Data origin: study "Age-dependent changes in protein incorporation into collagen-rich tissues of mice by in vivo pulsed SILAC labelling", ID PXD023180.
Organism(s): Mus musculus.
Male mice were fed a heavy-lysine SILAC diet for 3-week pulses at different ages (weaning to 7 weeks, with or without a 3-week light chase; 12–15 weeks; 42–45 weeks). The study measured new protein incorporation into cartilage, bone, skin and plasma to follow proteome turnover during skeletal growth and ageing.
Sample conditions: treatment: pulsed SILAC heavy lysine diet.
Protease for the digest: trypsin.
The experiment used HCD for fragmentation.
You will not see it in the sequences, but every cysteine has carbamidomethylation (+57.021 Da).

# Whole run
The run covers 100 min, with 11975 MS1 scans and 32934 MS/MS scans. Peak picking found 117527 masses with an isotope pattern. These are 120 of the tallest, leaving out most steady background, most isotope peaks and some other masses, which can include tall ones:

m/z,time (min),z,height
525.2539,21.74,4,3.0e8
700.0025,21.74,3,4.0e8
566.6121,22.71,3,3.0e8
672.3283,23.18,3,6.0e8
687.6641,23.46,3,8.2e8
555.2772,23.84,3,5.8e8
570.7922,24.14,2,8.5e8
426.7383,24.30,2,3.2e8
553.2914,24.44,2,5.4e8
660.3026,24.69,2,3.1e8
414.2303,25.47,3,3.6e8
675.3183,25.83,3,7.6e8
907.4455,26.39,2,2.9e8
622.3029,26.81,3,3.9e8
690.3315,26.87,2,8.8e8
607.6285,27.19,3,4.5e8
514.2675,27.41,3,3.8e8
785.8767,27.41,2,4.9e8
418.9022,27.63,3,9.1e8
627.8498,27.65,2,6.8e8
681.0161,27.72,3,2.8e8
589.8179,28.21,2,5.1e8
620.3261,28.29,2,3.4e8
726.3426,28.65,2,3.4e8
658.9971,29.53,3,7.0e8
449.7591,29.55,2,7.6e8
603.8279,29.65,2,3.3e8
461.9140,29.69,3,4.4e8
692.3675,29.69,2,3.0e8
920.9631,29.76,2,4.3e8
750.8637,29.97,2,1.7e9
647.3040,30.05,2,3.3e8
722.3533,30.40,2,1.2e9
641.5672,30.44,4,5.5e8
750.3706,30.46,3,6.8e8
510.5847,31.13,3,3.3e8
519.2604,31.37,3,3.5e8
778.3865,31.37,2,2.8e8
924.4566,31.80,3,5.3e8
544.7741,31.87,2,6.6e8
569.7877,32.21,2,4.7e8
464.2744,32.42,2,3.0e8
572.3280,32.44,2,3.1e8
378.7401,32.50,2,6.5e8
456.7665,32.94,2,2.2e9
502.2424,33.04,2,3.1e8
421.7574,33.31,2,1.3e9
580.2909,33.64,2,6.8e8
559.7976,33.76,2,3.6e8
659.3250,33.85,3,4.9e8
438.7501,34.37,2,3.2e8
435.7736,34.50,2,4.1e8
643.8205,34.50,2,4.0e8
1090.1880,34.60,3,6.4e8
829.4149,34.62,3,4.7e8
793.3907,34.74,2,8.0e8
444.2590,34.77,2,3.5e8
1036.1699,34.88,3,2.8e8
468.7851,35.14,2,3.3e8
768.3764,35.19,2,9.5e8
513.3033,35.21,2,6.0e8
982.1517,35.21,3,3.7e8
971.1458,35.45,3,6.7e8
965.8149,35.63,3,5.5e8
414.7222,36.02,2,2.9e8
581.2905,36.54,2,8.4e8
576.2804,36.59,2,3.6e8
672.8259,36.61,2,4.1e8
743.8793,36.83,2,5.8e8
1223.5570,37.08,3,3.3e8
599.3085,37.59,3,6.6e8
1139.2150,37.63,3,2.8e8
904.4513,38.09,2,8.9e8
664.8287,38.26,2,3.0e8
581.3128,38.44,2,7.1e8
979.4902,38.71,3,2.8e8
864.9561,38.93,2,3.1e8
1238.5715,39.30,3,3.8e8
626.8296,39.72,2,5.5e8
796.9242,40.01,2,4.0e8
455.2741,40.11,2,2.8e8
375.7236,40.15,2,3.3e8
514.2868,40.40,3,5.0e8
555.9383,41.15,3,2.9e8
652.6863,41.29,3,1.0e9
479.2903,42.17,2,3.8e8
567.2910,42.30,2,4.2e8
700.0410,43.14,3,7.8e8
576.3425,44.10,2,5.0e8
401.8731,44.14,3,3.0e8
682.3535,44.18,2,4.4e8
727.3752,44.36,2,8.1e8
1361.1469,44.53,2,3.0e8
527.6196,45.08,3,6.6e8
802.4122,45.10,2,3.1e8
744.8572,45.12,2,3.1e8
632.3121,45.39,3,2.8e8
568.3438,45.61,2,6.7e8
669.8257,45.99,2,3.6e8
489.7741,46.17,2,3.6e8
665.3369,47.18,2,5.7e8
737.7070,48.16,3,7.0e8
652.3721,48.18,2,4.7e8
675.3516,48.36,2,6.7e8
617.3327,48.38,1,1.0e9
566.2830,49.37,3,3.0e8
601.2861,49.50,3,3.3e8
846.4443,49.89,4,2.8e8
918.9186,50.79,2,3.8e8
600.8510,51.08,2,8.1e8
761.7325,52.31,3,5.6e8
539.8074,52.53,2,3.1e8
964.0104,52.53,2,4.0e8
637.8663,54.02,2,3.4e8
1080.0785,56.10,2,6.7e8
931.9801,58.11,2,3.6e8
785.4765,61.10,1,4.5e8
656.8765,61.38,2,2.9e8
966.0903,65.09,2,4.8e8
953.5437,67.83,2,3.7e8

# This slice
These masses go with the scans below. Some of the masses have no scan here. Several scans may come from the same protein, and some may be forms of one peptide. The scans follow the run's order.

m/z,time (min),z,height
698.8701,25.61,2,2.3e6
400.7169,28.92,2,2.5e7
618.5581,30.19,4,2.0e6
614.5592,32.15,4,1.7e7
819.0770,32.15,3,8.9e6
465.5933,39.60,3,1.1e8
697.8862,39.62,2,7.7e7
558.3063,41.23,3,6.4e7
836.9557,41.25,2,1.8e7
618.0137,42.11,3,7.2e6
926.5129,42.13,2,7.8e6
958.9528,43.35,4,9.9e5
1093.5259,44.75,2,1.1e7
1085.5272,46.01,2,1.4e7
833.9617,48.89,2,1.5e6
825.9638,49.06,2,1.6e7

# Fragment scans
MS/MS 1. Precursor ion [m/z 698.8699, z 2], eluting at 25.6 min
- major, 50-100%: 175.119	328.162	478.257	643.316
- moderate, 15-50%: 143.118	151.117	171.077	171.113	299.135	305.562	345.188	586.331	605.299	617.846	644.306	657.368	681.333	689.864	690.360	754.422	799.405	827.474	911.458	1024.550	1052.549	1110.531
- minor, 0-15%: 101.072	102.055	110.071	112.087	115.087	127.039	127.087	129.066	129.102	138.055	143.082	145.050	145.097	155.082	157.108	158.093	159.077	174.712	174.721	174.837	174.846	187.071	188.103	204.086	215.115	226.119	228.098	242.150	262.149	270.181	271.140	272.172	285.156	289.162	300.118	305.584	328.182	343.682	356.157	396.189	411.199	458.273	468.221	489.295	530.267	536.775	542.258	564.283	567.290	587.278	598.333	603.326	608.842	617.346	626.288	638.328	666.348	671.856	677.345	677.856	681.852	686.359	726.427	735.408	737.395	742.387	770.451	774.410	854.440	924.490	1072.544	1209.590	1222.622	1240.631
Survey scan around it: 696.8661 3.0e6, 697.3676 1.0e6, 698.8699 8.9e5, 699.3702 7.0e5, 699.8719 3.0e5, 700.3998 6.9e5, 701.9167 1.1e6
Fragment ions:
ion	m/z
y9^2+	478.26
y3-NH3	328.16
y6	643.32
y1	175.12
b11	1052.55
prec-NH3^2+	690.36
y12-NH3^2+	605.30
y8	799.41
b8	754.42
internal P[Oxidation]GQ	299.14
prec-H2O^2+	689.86
y11-NH3	1110.53
internal P[Oxidation]G	171.08
y3	345.19
a2	143.12
b2	171.11
a11	1024.55
immonium R-NH3	112.09
y6-NH3	626.29
b6	598.33
b7-NH3	638.33
a8	726.43
y1-NH3	158.09
immonium Q	101.07
y12-NH3	1209.59
b13	1222.62
b8-NH3	737.40
b10	924.49
internal GQP[Oxidation]G	356.16
internal P[Oxidation]G-CO	143.08
y7	742.39
y1-H2O	157.11
y2-NH3	215.12
y11^2+	564.28
y5	530.27
b7^2+	328.18
b3	270.18
Proposed sequence: GLVGDRGVP[Oxidation]GQP[Oxidation]GR
Estimated confidence: 75%
From: Collagen alpha-2(IX) chain (Col9a2, Q07643), if the peptide is right

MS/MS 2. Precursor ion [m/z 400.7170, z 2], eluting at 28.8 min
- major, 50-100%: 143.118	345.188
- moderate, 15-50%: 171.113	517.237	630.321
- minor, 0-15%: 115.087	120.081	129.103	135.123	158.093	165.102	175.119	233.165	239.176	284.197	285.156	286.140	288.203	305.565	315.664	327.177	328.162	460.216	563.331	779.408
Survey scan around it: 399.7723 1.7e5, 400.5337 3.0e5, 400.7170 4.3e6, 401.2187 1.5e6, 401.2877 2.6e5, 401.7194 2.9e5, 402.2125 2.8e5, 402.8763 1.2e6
Fragment ions:
ion	m/z
y3	345.19
a2	143.12
y5	517.24
y6	630.32
b2	171.11
y1	175.12
y3-NH3	328.16
y4	460.22
internal LGD	286.14
y6^2+	315.66
b3	284.20
y1-NH3	158.09
y3-H2O	327.18
Proposed sequence: GILGDP[Oxidation]GR
Estimated confidence: 75%
From: Collagen alpha-2(IX) chain (Col9a2, Q07643), if the peptide is right

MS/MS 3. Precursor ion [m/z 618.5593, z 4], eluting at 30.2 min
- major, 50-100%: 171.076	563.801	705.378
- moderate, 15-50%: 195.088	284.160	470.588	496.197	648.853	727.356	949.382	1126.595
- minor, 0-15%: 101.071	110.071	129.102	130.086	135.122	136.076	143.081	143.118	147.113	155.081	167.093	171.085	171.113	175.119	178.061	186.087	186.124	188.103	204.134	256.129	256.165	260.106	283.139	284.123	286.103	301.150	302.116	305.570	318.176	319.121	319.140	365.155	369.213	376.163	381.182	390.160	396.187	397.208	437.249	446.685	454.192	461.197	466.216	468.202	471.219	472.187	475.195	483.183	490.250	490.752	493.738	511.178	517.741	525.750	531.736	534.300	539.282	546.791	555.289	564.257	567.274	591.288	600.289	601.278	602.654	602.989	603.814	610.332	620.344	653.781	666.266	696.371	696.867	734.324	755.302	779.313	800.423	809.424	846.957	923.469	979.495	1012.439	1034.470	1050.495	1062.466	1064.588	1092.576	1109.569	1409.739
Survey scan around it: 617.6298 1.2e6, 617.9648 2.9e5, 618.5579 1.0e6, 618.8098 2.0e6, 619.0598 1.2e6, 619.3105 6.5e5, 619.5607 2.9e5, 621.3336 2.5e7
Fragment ions:
ion	m/z
y14^2+	705.38
y11^2+	563.80
internal P[Oxidation]G	171.08
y14^3+	470.59
b10	949.38
internal P[Oxidation]GI	284.16
b5	496.20
y13^2+	648.85
y11	1126.60
b2	195.09
b7	666.27
internal P[Oxidation]G-CO	143.08
y3	318.18
b11	1062.47
y1-H2O	129.10
y2	204.13
y11-NH3^2+	555.29
y14-NH3^2+	696.87
immonium H	110.07
y18^3+ iso1	602.99
y3-NH3	301.15
y12^2+	620.34
b8^2+	390.16
y1	147.11
y18^3+	602.65
b10^2+	475.20
internal P[Oxidation]GMP[Oxidation]G	472.19
internal GI-CO	143.12
y1-NH3	130.09
internal P[Oxidation]GP[Oxidation]	284.12
internal P[Oxidation]GP[Oxidation]P[Oxidation]GI	567.27
a11	1034.47
internal P[Oxidation]GP[Oxidation]P[Oxidation]G	454.19
b9^2+	446.69
b11^2+	531.74
y2-H2O	186.12
internal P[Oxidation]P[Oxidation]GI	397.21
y17^2+	846.96
a5	468.20
y8	800.42
internal P[Oxidation]GLP[Oxidation]GR	610.33
internal GQ	186.09
y19-NH3^2+	923.47
y11-NH3	1109.57
a2	167.09
internal P[Oxidation]GM	302.12
b4	365.16
b8	779.31
y14	1409.74
immonium Q	101.07
internal GI	171.11
Proposed sequence: GHP[Oxidation]GMP[Oxidation]GP[Oxidation]P[Oxidation]GIP[Oxidation]GLP[Oxidation]GRP[Oxidation]GQAINGK
Estimated confidence: 75%
From: Collagen alpha-2(IX) chain (Col9a2, Q07643), if the peptide is right

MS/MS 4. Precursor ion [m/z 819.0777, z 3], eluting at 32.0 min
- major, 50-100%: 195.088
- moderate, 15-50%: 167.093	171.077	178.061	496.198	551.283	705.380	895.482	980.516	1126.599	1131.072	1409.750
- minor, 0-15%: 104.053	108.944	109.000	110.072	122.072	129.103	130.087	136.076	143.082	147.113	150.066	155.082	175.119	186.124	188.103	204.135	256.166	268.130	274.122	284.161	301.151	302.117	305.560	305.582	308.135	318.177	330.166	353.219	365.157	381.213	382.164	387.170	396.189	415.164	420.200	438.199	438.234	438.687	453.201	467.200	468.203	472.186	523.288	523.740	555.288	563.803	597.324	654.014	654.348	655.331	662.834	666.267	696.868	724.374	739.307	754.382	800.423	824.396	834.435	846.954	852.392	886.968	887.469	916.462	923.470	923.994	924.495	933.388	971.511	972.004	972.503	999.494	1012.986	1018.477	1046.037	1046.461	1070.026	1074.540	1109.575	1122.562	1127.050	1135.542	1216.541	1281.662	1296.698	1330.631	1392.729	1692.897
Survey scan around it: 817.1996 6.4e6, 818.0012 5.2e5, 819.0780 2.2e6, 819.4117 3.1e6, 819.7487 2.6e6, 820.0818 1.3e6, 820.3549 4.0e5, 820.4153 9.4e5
Fragment ions:
ion	m/z
b2	195.09
y20^2+	980.52
y14	1409.75
internal P[Oxidation]G	171.08
y18^2+	895.48
y14^2+	705.38
a2	167.09
b5	496.20
y11	1126.60
internal P[Oxidation]GPP[Oxidation]GI	551.28
y23^2+	1131.07
y11^2+	563.80
y3	318.18
internal P[Oxidation]GM	302.12
a5	468.20
b10	933.39
b4	365.16
y2	204.14
internal PP[Oxidation]GI	381.21
internal P[Oxidation]GPP[Oxidation]G	438.20
b7	666.27
y19^2+ iso1	924.50
y1-H2O	129.10
y23^3+	754.38
internal P[Oxidation]G-CO	143.08
internal P[Oxidation]GP	268.13
y17^2+	846.95
y20-NH3^2+ iso1	972.50
y8	800.42
b10^2+	467.20
y19^2+	923.99
y14-NH3	1392.73
y11-NH3	1109.58
internal P[Oxidation]GMP[Oxidation]G	472.19
y3-NH3	301.15
internal P[Oxidation]GI	284.16
y14-NH3^2+	696.87
immonium H	110.07
b11^2+	523.74
y21^2+	1046.04
y1	147.11
immonium M	104.05
b8^2+	382.16
y11-NH3^2+	555.29
b13	1216.54
y13	1296.70
y18-NH3^2+ iso1	887.47
y17	1692.90
y1-NH3	130.09
y22^2+	1074.54
b3	308.14
y2-H2O	186.12
internal P[Oxidation]GMP[Oxidation]	415.16
b21^2+	1012.99
y20-NH3^2+	972.00
y23-NH3^2+	1122.56
internal GP	155.08
b9^2+	438.69
y18-NH3^2+	886.97
Proposed sequence: GHP[Oxidation]GMP[Oxidation]GPP[Oxidation]GIP[Oxidation]GLP[Oxidation]GRP[Oxidation]GQAINGK
Estimated confidence: 75%
From: Collagen alpha-2(IX) chain (Col9a2, Q07643), if the peptide is right

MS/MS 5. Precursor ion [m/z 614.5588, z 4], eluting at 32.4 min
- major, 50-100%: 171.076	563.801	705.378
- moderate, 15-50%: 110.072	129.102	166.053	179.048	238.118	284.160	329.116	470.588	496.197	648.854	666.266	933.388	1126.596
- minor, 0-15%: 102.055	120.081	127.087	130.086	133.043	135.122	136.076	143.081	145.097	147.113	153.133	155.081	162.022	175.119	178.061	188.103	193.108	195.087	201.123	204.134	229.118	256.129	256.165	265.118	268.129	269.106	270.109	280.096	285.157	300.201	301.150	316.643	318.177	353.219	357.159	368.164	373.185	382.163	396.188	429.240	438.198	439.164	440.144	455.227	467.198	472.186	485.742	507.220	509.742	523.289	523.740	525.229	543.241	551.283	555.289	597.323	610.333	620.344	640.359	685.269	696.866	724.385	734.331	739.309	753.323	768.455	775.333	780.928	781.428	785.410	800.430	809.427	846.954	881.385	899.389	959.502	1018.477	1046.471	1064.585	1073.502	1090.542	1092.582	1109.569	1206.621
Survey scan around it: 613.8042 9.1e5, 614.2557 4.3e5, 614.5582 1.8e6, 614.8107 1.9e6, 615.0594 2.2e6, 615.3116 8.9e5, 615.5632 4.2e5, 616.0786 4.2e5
Fragment ions:
ion	m/z
y14^2+	705.38
y11^2+	563.80
internal P[Oxidation]G	171.08
y14^3+	470.59
b7	666.27
b10	933.39
y1-H2O	129.10
internal P[Oxidation]GI	284.16
immonium H	110.07
b5	496.20
y11	1126.60
y13^2+	648.85
y3	318.18
y11-NH3^2+	555.29
b2	195.09
b11	1046.47
y2	204.13
internal P[Oxidation]G-CO	143.08
y14-NH3^2+	696.87
b8^2+	382.16
b10^2+	467.20
y17^2+	846.95
y12^2+	620.34
internal P[Oxidation]GMP[Oxidation]G	472.19
internal GP-CO	127.09
y1	147.11
y18^3+	597.32
internal P[Oxidation]GPP[Oxidation]G	438.20
internal P[Oxidation]GP	268.13
y11-NH3	1109.57
a11	1018.48
b11^2+	523.74
y3-NH3	301.15
internal P[Oxidation]GPP[Oxidation]GI	551.28
internal GP	155.08
y1-NH3	130.09
internal P[Oxidation]GLP[Oxidation]GR	610.33
y8	800.43
internal ING	285.16
Proposed sequence: GHP[Oxidation]GMP[Oxidation]GPP[Oxidation]GIP[Oxidation]GLP[Oxidation]GRP[Oxidation]GQAINGK
Estimated confidence: 70%
From: Collagen alpha-2(IX) chain (Col9a2, Q07643), if the peptide is right

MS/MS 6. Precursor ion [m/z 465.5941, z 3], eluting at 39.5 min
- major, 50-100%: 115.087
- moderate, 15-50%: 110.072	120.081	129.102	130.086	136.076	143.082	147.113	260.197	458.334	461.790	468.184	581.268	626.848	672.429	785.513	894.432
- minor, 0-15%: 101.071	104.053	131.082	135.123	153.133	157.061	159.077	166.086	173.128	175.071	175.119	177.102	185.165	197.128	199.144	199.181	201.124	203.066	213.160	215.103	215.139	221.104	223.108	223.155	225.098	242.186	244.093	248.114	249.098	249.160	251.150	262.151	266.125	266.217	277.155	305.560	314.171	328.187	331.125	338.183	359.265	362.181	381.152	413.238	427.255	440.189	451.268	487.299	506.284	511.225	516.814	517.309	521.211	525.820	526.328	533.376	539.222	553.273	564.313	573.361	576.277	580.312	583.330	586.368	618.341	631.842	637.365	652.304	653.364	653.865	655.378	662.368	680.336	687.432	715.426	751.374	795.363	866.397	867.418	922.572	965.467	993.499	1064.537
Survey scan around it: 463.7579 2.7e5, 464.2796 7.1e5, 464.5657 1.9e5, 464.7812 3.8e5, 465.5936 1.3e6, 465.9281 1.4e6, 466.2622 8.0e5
Fragment ions:
ion	m/z
a2	115.09
y1	147.11
b2	143.08
y2	260.20
y1-H2O	129.10
y1-NH3	130.09
immonium H	110.07
y6	672.43
internal SDQH	468.18
y11^2+	626.85
y7	785.51
y8^2+	461.79
y4	458.33
y9-NH3^2+	517.31
y3	359.27
internal VDV	314.17
y5	573.36
y9-H2O^2+	516.81
y8	922.57
internal IVDV	427.26
y2-H2O	242.19
immonium Q	101.07
y12^2+	662.37
internal SD	203.07
internal HI	251.15
internal VDVV	413.24
internal HI-CO	223.16
internal QH	266.13
y10^2+	583.33
internal IV-CO	185.17
internal IVD	328.19
y9^2+	525.82
internal DQ	244.09
y12-H2O^2+ iso1	653.87
internal VD	215.10
internal DQH	381.15
y12-H2O^2+	653.36
internal SDQ	331.13
internal IV	213.16
internal AS-CO	131.08
y11-NH3^2+	618.34
internal AS	159.08
internal VV	199.14
internal SD-CO	175.07
Proposed sequence: AASDQHIVDVVLK
Estimated confidence: 99%
From: Collagen alpha-2(IX) chain (Col9a2, Q07643)

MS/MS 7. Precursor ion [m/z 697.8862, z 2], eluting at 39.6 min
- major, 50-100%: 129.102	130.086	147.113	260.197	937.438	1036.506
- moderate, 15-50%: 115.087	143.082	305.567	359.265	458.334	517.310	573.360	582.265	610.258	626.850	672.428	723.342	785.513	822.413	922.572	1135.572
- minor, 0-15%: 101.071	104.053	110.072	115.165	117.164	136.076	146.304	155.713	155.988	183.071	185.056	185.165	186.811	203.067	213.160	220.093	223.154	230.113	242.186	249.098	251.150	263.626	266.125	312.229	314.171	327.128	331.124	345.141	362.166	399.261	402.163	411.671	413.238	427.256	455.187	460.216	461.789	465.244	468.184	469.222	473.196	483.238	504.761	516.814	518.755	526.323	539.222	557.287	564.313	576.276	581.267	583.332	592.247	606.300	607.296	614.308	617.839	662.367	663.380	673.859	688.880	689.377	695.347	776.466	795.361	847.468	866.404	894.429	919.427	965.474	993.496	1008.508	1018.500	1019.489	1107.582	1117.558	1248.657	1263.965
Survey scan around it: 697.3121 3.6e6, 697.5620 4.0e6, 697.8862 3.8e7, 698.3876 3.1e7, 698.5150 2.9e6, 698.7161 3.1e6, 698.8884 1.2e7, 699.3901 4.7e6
Same neutral mass as scan 6, in a different charge state and at about the same time. Recurring here: scan 6's y5, y6, y7, y8, y8^2+, y10^2+, y11^2+ and y12^2+.
Fragment ions:
ion	m/z
y1	147.11
y2	260.20
b10	1036.51
y1-H2O	129.10
b9	937.44
y1-NH3	130.09
b7	723.34
b11	1135.57
y4	458.33
b6	610.26
y6	672.43
y8	922.57
a6	582.27
a2	115.09
y11^2+	626.85
y7	785.51
b2	143.08
y3	359.27
b8	822.41
y5	573.36
y9-NH3^2+	517.31
immonium H	110.07
y8^2+	461.79
a7	695.35
internal VDV	314.17
internal IVDV	427.26
b9^2+	469.22
b3	230.11
y2-H2O	242.19
prec-NH3^2+	689.38
y12^2+	662.37
b4	345.14
internal SDQH	468.18
immonium Q	101.07
y9-H2O^2+	516.81
internal SDQ	331.12
y10^2+	583.33
b10-H2O	1018.50
b6-H2O	592.25
b10^2+	518.76
internal VDVV	413.24
b12	1248.66
prec-H2O^2+	688.88
b11-H2O	1117.56
a11	1107.58
internal ASDQ	402.16
b4-H2O	327.13
b5-H2O	455.19
internal SD	203.07
y11-H2O^2+	617.84
a10	1008.51
internal HIVD	465.24
b9-H2O	919.43
internal HI	251.15
b9-H2O^2+	460.22
internal VVL	312.23
internal SD-H2O	185.06
internal HI-CO	223.15
internal IV-CO	185.17
internal QH	266.13
b5	473.20
internal IV	213.16
Proposed sequence: AASDQHIVDVVLK
Estimated confidence: 99%
From: Collagen alpha-2(IX) chain (Col9a2, Q07643)

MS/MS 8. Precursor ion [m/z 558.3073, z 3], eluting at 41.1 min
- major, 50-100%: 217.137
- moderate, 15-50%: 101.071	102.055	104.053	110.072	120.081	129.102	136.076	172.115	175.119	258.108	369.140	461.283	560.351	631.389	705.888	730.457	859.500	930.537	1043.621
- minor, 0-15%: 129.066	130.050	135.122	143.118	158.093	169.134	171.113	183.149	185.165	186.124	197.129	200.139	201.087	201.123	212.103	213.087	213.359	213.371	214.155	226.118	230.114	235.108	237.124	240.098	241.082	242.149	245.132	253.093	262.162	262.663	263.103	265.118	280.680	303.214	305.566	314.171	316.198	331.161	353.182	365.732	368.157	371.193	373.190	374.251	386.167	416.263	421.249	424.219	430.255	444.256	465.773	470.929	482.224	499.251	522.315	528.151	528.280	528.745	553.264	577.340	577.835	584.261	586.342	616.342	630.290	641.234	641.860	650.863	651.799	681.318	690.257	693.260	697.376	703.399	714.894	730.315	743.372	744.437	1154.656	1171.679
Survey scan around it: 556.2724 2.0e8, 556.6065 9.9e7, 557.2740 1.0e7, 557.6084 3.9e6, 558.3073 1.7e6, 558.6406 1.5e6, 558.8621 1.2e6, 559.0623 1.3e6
Fragment ions:
ion	m/z
a2	217.14
y6	631.39
y9	930.54
y4	461.28
y8	859.50
y5	560.35
y1	175.12
y7	730.46
internal QE	258.11
y13-H2O^2+	705.89
immonium Q	101.07
immonium M	104.05
immonium E	102.06
y10	1043.62
y10^2+	522.32
internal QE-H2O	240.10
b2	245.13
internal QEQ	386.17
y9^2+	465.77
y11-NH3^2+	577.84
internal IQ	242.15
y11	1171.68
y12-H2O^2+	641.86
y13^2+	714.89
internal VA-CO	143.12
internal AE	201.09
internal QE-CO	230.11
b3	373.19
y3	374.25
internal IQE	371.19
y6^2+	316.20
y12^2+	650.86
y1-NH3	158.09
internal IQE-H2O	353.18
y11-H2O^2+	577.34
internal QEQ-H2O	368.16
y11^2+	586.34
b5	630.29
internal IQEQ	499.25
y8-H2O^2+	421.25
internal IQ-CO	214.16
b6	743.37
internal LAE	314.17
internal AK	200.14
y7^2+	365.73
internal VA	171.11
y2	303.21
y5^2+	280.68
y4-NH3	444.26
y11-NH3	1154.66
y8^2+	430.26
Proposed sequence: MIQEQLAEVAVSAKR
Estimated confidence: 99%
From: Collagen alpha-2(IX) chain (Col9a2, Q07643)

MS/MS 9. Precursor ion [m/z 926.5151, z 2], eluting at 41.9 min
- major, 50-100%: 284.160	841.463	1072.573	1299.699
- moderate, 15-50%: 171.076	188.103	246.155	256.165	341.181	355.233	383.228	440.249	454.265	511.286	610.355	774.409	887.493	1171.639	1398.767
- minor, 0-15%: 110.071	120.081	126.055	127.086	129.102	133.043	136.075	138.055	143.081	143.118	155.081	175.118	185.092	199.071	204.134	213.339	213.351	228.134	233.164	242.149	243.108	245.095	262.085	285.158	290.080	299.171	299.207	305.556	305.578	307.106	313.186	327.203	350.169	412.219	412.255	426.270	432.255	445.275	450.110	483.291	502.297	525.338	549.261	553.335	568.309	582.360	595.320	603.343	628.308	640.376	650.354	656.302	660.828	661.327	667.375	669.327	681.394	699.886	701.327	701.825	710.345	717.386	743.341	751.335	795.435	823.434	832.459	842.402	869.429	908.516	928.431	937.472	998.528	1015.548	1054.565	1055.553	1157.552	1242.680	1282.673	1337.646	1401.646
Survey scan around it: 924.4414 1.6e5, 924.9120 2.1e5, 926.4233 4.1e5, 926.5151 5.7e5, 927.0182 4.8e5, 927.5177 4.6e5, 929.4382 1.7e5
Fragment ions:
ion	m/z
y18^2+	841.46
y11	1072.57
b3	284.16
y14	1299.70
internal P[Oxidation]G	171.08
internal P[Oxidation]GIV	383.23
y12	1171.64
a3	256.17
internal P[Oxidation]GIVGA	511.29
y15	1398.77
y8	774.41
internal P[Oxidation]GIVG	440.25
b4	341.18
y9	887.49
b5	454.27
b7	610.36
a5	426.27
a2	143.12
y5	502.30
y2	204.13
y18-H2O^2+	832.46
y13	1242.68
y15^2+	699.89
a6	525.34
y6	603.34
internal QI	242.15
a7	582.36
y4	445.28
y1-H2O	129.10
y10-NH3	998.53
b8	681.39
y11-NH3	1055.55
internal P[Oxidation]G-CO	143.08
b6	553.34
y10	1015.55
internal GQI	299.17
y14^2+	650.35
a4	313.19
y14-NH3	1282.67
internal GIVG	327.20
internal VGA	228.13
y11-H2O	1054.57
y7	717.39
Proposed sequence: GIP[Oxidation]GIVGAVGQIGNTGP[Oxidation]KGK
Estimated confidence: 75%
From: Collagen alpha-2(IX) chain (Col9a2, Q07643), if the peptide is right

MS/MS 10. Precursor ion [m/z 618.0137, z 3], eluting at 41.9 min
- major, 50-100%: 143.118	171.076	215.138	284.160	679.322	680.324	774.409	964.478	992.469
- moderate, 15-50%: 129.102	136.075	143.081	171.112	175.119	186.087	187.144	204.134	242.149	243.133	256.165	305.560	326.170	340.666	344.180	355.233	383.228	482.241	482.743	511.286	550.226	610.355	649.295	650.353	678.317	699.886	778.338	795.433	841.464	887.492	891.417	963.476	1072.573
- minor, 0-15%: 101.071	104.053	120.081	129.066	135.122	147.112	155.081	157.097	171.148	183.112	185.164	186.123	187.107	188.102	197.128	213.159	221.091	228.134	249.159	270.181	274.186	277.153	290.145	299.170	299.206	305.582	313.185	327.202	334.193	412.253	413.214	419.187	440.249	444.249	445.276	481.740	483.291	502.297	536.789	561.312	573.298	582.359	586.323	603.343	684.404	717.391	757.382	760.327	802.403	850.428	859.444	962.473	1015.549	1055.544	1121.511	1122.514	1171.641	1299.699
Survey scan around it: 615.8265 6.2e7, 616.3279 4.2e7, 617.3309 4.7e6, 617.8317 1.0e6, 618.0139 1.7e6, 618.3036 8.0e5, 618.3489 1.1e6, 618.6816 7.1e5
Fragment ions:
ion	m/z
a2	143.12
b3	284.16
y8	774.41
internal P[Oxidation]GIVGA	511.29
y9	887.49
b2	171.11
y11	1072.57
y2	204.13
b7	610.36
y14^2+	650.35
a3	256.17
internal P[Oxidation]GIV	383.23
y15^2+	699.89
y18^2+	841.46
y1-H2O	129.10
y7	717.39
y6	603.34
internal VGA	228.13
y11^2+	536.79
internal P[Oxidation]GIVG	440.25
y5	502.30
y18^3+	561.31
y9^2+	444.25
y4	445.28
y12	1171.64
immonium Q	101.07
y8-NH3	757.38
y14	1299.70
a7	582.36
internal GIV	270.18
y12^2+	586.32
y11-NH3	1055.54
y10	1015.55
internal GIVG	327.20
y2-NH3	187.11
internal QIGN	413.21
y1	147.11
y2-H2O	186.12
internal GQI	299.17
Proposed sequence: GIP[Oxidation]GIVGAVGQIGNTGP[Oxidation]KGK
Estimated confidence: 70%
From: Collagen alpha-2(IX) chain (Col9a2, Q07643), if the peptide is right

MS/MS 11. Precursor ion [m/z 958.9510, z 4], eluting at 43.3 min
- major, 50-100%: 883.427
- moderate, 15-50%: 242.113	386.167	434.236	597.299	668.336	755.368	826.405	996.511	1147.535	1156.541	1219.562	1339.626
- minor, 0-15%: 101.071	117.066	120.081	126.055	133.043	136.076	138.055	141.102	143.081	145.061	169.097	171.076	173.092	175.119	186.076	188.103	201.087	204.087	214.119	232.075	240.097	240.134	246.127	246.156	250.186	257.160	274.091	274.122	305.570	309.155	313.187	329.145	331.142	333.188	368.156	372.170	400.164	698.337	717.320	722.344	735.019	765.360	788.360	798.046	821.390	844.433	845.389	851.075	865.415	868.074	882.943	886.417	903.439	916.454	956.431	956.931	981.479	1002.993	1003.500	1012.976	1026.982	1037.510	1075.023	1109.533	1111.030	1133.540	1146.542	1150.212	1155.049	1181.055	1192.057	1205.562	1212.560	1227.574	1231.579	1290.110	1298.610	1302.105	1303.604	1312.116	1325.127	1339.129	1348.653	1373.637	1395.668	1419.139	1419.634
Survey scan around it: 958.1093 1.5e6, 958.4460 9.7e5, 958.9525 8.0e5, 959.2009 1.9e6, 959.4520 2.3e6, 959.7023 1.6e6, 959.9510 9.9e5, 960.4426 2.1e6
Fragment ions:
ion	m/z
y9	883.43
y7	755.37
b25^2+	1219.56
y5	597.30
y10	996.51
y6	668.34
y8	826.41
y11	1156.54
b28^2+ iso1	1339.63
internal P[Oxidation]GA	242.11
y4	434.24
b5	386.17
internal P[Oxidation]G	171.08
immonium C(cam)	133.04
y14^2+	698.34
internal PAA	240.13
internal PA	169.10
y12	1227.57
b28^2+	1339.13
y3	333.19
y1	175.12
b5-H2O	368.16
internal CL-CO	246.13
internal PA-CO	141.10
b29^2+ iso1	1419.63
b20^2+	916.45
internal SP[Oxidation]GA	329.15
y14	1395.67
internal CLG	331.14
b27^2+	1303.60
internal AC	232.08
b24^2+	1155.05
internal PAAC	400.16
internal SP[Oxidation]-CO	173.09
b23^2+	1075.02
internal CL	274.12
y9-H2O	865.42
internal SP[Oxidation]	201.09
immonium F	120.08
immonium Y	136.08
b3-H2O	240.10
y2	246.16
a2	117.07
b29^2+	1419.14
y13	1298.61
internal AA	143.08
b2	145.06
Proposed sequence: GSP[Oxidation]GAP[Oxidation]GEAGRP[Oxidation]GRP[Oxidation]GPVGLP[Oxidation]GFCEPAACLGASAYTSAR
Estimated confidence: 60%
From: Collagen alpha-2(IX) chain (Col9a2, Q07643), if the peptide is right

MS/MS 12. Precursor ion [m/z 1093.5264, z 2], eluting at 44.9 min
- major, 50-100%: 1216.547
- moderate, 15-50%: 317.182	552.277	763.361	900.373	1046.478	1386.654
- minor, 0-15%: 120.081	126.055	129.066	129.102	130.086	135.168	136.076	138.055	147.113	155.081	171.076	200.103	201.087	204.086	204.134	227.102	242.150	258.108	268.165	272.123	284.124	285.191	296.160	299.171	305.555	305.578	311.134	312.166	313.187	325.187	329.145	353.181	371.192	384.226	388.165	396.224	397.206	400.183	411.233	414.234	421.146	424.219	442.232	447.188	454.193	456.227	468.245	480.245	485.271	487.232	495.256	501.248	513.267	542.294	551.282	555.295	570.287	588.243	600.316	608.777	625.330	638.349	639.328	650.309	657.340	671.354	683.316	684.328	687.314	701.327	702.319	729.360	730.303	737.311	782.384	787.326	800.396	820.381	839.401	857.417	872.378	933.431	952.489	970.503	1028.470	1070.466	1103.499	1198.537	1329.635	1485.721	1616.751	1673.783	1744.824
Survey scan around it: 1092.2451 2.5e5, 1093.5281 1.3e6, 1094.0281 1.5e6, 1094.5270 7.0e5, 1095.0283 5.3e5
Fragment ions:
ion	m/z
y12	1216.55
y3	317.18
y10	1046.48
b7-H2O	552.28
y14	1386.65
y7	763.36
b5-H2O	424.22
b8	701.33
b7	570.29
b4-H2O	353.18
y11	1103.50
y8	820.38
y15	1485.72
b8-H2O	683.32
b2	201.09
b10	857.42
b6-H2O	495.26
y9	933.43
b6	513.27
b5	442.23
internal ALGA	313.19
y4	480.25
y1	147.11
internal LP[Oxidation]GP[Oxidation]	397.21
b10-H2O	839.40
y13	1329.64
b9-H2O	782.38
b9	800.40
internal ALG	242.15
b3-H2O	296.16
b11	970.50
b11-H2O	952.49
b4	371.19
internal P[Oxidation]G	171.08
y17	1673.78
y2	204.13
y1-H2O	129.10
y3-H2O	299.17
a5	414.23
y12^2+	608.78
internal P[Oxidation]P[Oxidation]	227.10
internal P[Oxidation]P[Oxidation]GY	447.19
internal P[Oxidation]GP[Oxidation]P[Oxidation]G	454.19
a6	485.27
y6	650.31
y18	1744.82
y1-NH3	130.09
a7	542.29
internal GAA	200.10
internal GA	129.07
internal P[Oxidation]GP[Oxidation]	284.12
y16	1616.75
immonium Y	136.08
Proposed sequence: EALGAAGMVGLP[Oxidation]GP[Oxidation]P[Oxidation]GP[Oxidation]P[Oxidation]GYP[Oxidation]GK
Estimated confidence: 75%
From: Collagen alpha-2(IX) chain (Col9a2, Q07643), if the peptide is right

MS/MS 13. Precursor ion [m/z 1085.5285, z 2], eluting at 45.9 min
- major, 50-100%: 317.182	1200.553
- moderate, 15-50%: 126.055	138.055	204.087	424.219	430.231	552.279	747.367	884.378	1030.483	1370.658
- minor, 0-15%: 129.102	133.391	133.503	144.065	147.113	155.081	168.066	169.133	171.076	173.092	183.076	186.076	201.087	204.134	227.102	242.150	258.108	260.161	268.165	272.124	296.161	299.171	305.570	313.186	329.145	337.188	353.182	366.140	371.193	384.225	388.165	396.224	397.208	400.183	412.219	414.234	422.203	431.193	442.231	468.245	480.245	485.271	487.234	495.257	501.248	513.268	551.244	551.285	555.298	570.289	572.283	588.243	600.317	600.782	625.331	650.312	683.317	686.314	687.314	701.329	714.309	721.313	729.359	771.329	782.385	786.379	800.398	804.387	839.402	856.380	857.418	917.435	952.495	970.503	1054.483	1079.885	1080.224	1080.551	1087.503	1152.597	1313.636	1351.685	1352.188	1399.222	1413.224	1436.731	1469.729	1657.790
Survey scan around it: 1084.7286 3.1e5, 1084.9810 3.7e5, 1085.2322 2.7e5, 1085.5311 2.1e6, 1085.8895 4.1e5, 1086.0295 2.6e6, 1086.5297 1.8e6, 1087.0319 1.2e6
Fragment ions:
ion	m/z
y12	1200.55
y3	317.18
y10	1030.48
b7-H2O	552.28
y14	1370.66
y7	747.37
b5-H2O	424.22
b4-H2O	353.18
b8	701.33
internal ALG	242.15
b8-H2O	683.32
y11	1087.50
b2	201.09
b7	570.29
y15	1469.73
b6-H2O	495.26
y8	804.39
b10	857.42
y1	147.11
b6	513.27
y4	480.25
internal LP[Oxidation]GP[Oxidation]	397.21
b9	800.40
internal ALGA	313.19
b9-H2O	782.39
y6	650.31
b5	442.23
a5	414.23
b3-H2O	296.16
internal P[Oxidation]G	171.08
y2	204.13
y13	1313.64
y9	917.44
y1-H2O	129.10
b10-H2O	839.40
internal P[Oxidation]P[Oxidation]	227.10
internal PP[Oxidation]GY	431.19
b4	371.19
y12^2+	600.78
a6	485.27
b11-H2O	952.50
y17	1657.79
internal GP	155.08
y3-H2O	299.17
a2	173.09
b11	970.50
internal P[Oxidation]GP[Oxidation]P[Oxidation]GP	551.24
b2-H2O	183.08
Proposed sequence: EALGAAGMVGLP[Oxidation]GP[Oxidation]P[Oxidation]GPP[Oxidation]GYP[Oxidation]GK
Estimated confidence: 75%
From: Collagen alpha-2(IX) chain (Col9a2, Q07643), if the peptide is right

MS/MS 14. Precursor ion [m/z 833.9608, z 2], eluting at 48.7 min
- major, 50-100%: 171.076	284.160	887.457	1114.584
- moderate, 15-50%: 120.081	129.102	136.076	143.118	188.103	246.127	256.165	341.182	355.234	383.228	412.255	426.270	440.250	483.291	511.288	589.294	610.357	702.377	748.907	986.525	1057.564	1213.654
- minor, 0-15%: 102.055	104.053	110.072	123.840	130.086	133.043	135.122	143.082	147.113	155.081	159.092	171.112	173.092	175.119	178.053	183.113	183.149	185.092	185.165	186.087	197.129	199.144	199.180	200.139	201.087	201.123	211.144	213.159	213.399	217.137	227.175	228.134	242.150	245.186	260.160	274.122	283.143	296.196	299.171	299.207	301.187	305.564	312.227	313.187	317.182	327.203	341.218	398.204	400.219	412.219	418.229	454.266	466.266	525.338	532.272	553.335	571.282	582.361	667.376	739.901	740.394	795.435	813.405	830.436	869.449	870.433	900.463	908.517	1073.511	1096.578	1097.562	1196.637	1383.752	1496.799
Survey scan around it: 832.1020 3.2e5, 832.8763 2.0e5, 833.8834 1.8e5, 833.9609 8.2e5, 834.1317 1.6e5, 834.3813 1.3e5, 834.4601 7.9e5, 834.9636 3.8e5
Fragment ions:
ion	m/z
b3	284.16
y12	1114.58
y9	887.46
internal P[Oxidation]G	171.08
y13	1213.65
y10	986.53
internal P[Oxidation]GIV	383.23
y6	589.29
y16^2+	748.91
a3	256.17
internal P[Oxidation]GIVGA	511.29
internal P[Oxidation]GIVG	440.25
b4	341.18
y1-H2O	129.10
y7	702.38
y11	1057.56
b7	610.36
a2	143.12
a5	426.27
y4	418.23
a7	582.36
a6	525.34
y2-H2O	242.15
y1	147.11
y3	317.18
b5	454.27
y2	260.16
y5	532.27
b2	171.11
y9-NH3	870.43
b6	553.34
internal IV-CO	185.17
a4	313.19
internal P[Oxidation]G-CO	143.08
y12-NH3	1097.56
y3-H2O	299.17
internal VGA	228.13
y8	830.44
internal GIVG	327.20
y6-H2O	571.28
y16	1496.80
y1-NH3	130.09
y4-H2O	400.22
y16-NH3^2+	740.39
internal GQ	186.09
internal IV	213.16
y8-NH3	813.41
y16-H2O^2+	739.90
y12-H2O	1096.58
internal IVGA	341.22
y9-H2O	869.45
y15	1383.75
y13-NH3	1196.64
Proposed sequence: GIP[Oxidation]GIVGAVGQIGNTGP[Oxidation]K
Estimated confidence: 90%
From: Collagen alpha-2(IX) chain (Col9a2, Q07643)

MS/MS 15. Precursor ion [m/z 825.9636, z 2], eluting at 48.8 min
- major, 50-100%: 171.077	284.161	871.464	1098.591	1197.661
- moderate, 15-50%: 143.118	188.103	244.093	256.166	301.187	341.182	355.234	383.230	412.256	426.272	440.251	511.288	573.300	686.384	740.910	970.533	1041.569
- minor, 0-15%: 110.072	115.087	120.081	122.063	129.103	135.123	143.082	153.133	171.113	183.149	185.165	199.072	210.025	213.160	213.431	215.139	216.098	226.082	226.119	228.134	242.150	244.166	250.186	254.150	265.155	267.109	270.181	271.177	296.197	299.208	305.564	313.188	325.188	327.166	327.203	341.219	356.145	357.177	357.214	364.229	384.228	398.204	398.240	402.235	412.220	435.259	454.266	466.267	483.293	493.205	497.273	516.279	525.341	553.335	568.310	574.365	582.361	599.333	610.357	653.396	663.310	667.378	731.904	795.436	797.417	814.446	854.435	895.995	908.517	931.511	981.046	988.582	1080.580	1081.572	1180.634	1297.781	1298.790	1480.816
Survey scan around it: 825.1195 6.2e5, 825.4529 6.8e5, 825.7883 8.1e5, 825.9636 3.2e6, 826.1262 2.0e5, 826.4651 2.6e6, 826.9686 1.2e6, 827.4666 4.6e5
Against scan 14, the neutral mass is about 15.99 Da lighter. The peaks in common include that scan's b2, b3, b4, b5, b6 and b7. Moved by the same mass: that scan's y2 to 244.17, y3 to 301.19, y4 to 402.24, y5 to 516.28, y6 to 573.30.
Fragment ions:
ion	m/z
b3	284.16
y12	1098.59
y9	871.46
internal P[Oxidation]G	171.08
y13	1197.66
y10	970.53
internal P[Oxidation]GIV	383.23
y6	573.30
a3	256.17
y16^2+	740.91
internal P[Oxidation]GIVGA	511.29
internal P[Oxidation]GIVG	440.25
internal NT-CO	188.10
y11	1041.57
b4	341.18
a2	143.12
y7	686.38
a5	426.27
y3	301.19
b5	454.27
b7	610.36
y4	402.24
a7	582.36
y8	814.45
a6	525.34
internal GIV	270.18
internal NT	216.10
y5	516.28
b2	171.11
y2	244.17
a4	313.19
internal P[Oxidation]G-CO	143.08
internal VGA	228.13
y8-NH3	797.42
y9-NH3	854.44
y12-NH3	1081.57
y4-H2O	384.23
y16	1480.82
internal GIVG	327.20
y1-H2O	129.10
b6	553.34
y13-NH3	1180.63
internal IVGA	341.22
internal VGQI	398.24
y16-H2O^2+	731.90
internal IV-CO	185.17
y12-H2O	1080.58
y13^2+	599.33
internal QI	242.15
internal IV	213.16
Proposed sequence: GIP[Oxidation]GIVGAVGQIGNTGPK
Estimated confidence: 75%
From: Collagen alpha-2(IX) chain (Col9a2, Q07643), if the peptide is right

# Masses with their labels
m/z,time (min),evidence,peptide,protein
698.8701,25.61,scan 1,GLVGDRGVP[Oxidation]GQP[Oxidation]GR (uncertain),"Col9a2, if the peptide is right"
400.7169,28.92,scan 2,GILGDP[Oxidation]GR (uncertain),"Col9a2, if the peptide is right"
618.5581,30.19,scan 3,GHP[Oxidation]GMP[Oxidation]GP[Oxidation]P[Oxidation]GIP[Oxidation]GLP[Oxidation]GRP[Oxidation]GQAINGK (uncertain),"Col9a2, if the peptide is right"
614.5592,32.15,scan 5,GHP[Oxidation]GMP[Oxidation]GPP[Oxidation]GIP[Oxidation]GLP[Oxidation]GRP[Oxidation]GQAINGK (uncertain),"Col9a2, if the peptide is right"
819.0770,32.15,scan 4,GHP[Oxidation]GMP[Oxidation]GPP[Oxidation]GIP[Oxidation]GLP[Oxidation]GRP[Oxidation]GQAINGK (uncertain),"Col9a2, if the peptide is right"
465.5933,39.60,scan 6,AASDQHIVDVVLK,Col9a2
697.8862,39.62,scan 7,AASDQHIVDVVLK,Col9a2
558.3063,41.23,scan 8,MIQEQLAEVAVSAKR,Col9a2
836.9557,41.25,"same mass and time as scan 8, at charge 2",MIQEQLAEVAVSAKR,Col9a2
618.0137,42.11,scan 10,GIP[Oxidation]GIVGAVGQIGNTGP[Oxidation]KGK (uncertain),"Col9a2, if the peptide is right"
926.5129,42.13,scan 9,GIP[Oxidation]GIVGAVGQIGNTGP[Oxidation]KGK (uncertain),"Col9a2, if the peptide is right"
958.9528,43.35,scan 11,GSP[Oxidation]GAP[Oxidation]GEAGRP[Oxidation]GRP[Oxidation]GPVGLP[Oxidation]GFCEPAACLGASAYTSAR (uncertain),"Col9a2, if the peptide is right"
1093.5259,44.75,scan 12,EALGAAGMVGLP[Oxidation]GP[Oxidation]P[Oxidation]GP[Oxidation]P[Oxidation]GYP[Oxidation]GK (uncertain),"Col9a2, if the peptide is right"
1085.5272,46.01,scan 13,EALGAAGMVGLP[Oxidation]GP[Oxidation]P[Oxidation]GPP[Oxidation]GYP[Oxidation]GK (uncertain),"Col9a2, if the peptide is right"
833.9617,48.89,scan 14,GIP[Oxidation]GIVGAVGQIGNTGP[Oxidation]K,Col9a2
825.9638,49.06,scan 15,GIP[Oxidation]GIVGAVGQIGNTGPK (uncertain),"Col9a2, if the peptide is right"

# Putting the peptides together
- Scans 6, 7, 8 and 14: 3 peptides of Collagen alpha-2(IX) chain (Col9a2, Q07643). These scans cover residues 518-545 and 579-596 of its 688 residues. Scans 1, 2, 3, 4, 5, 9, 10, 11, 12, 13 and 15 may belong here too.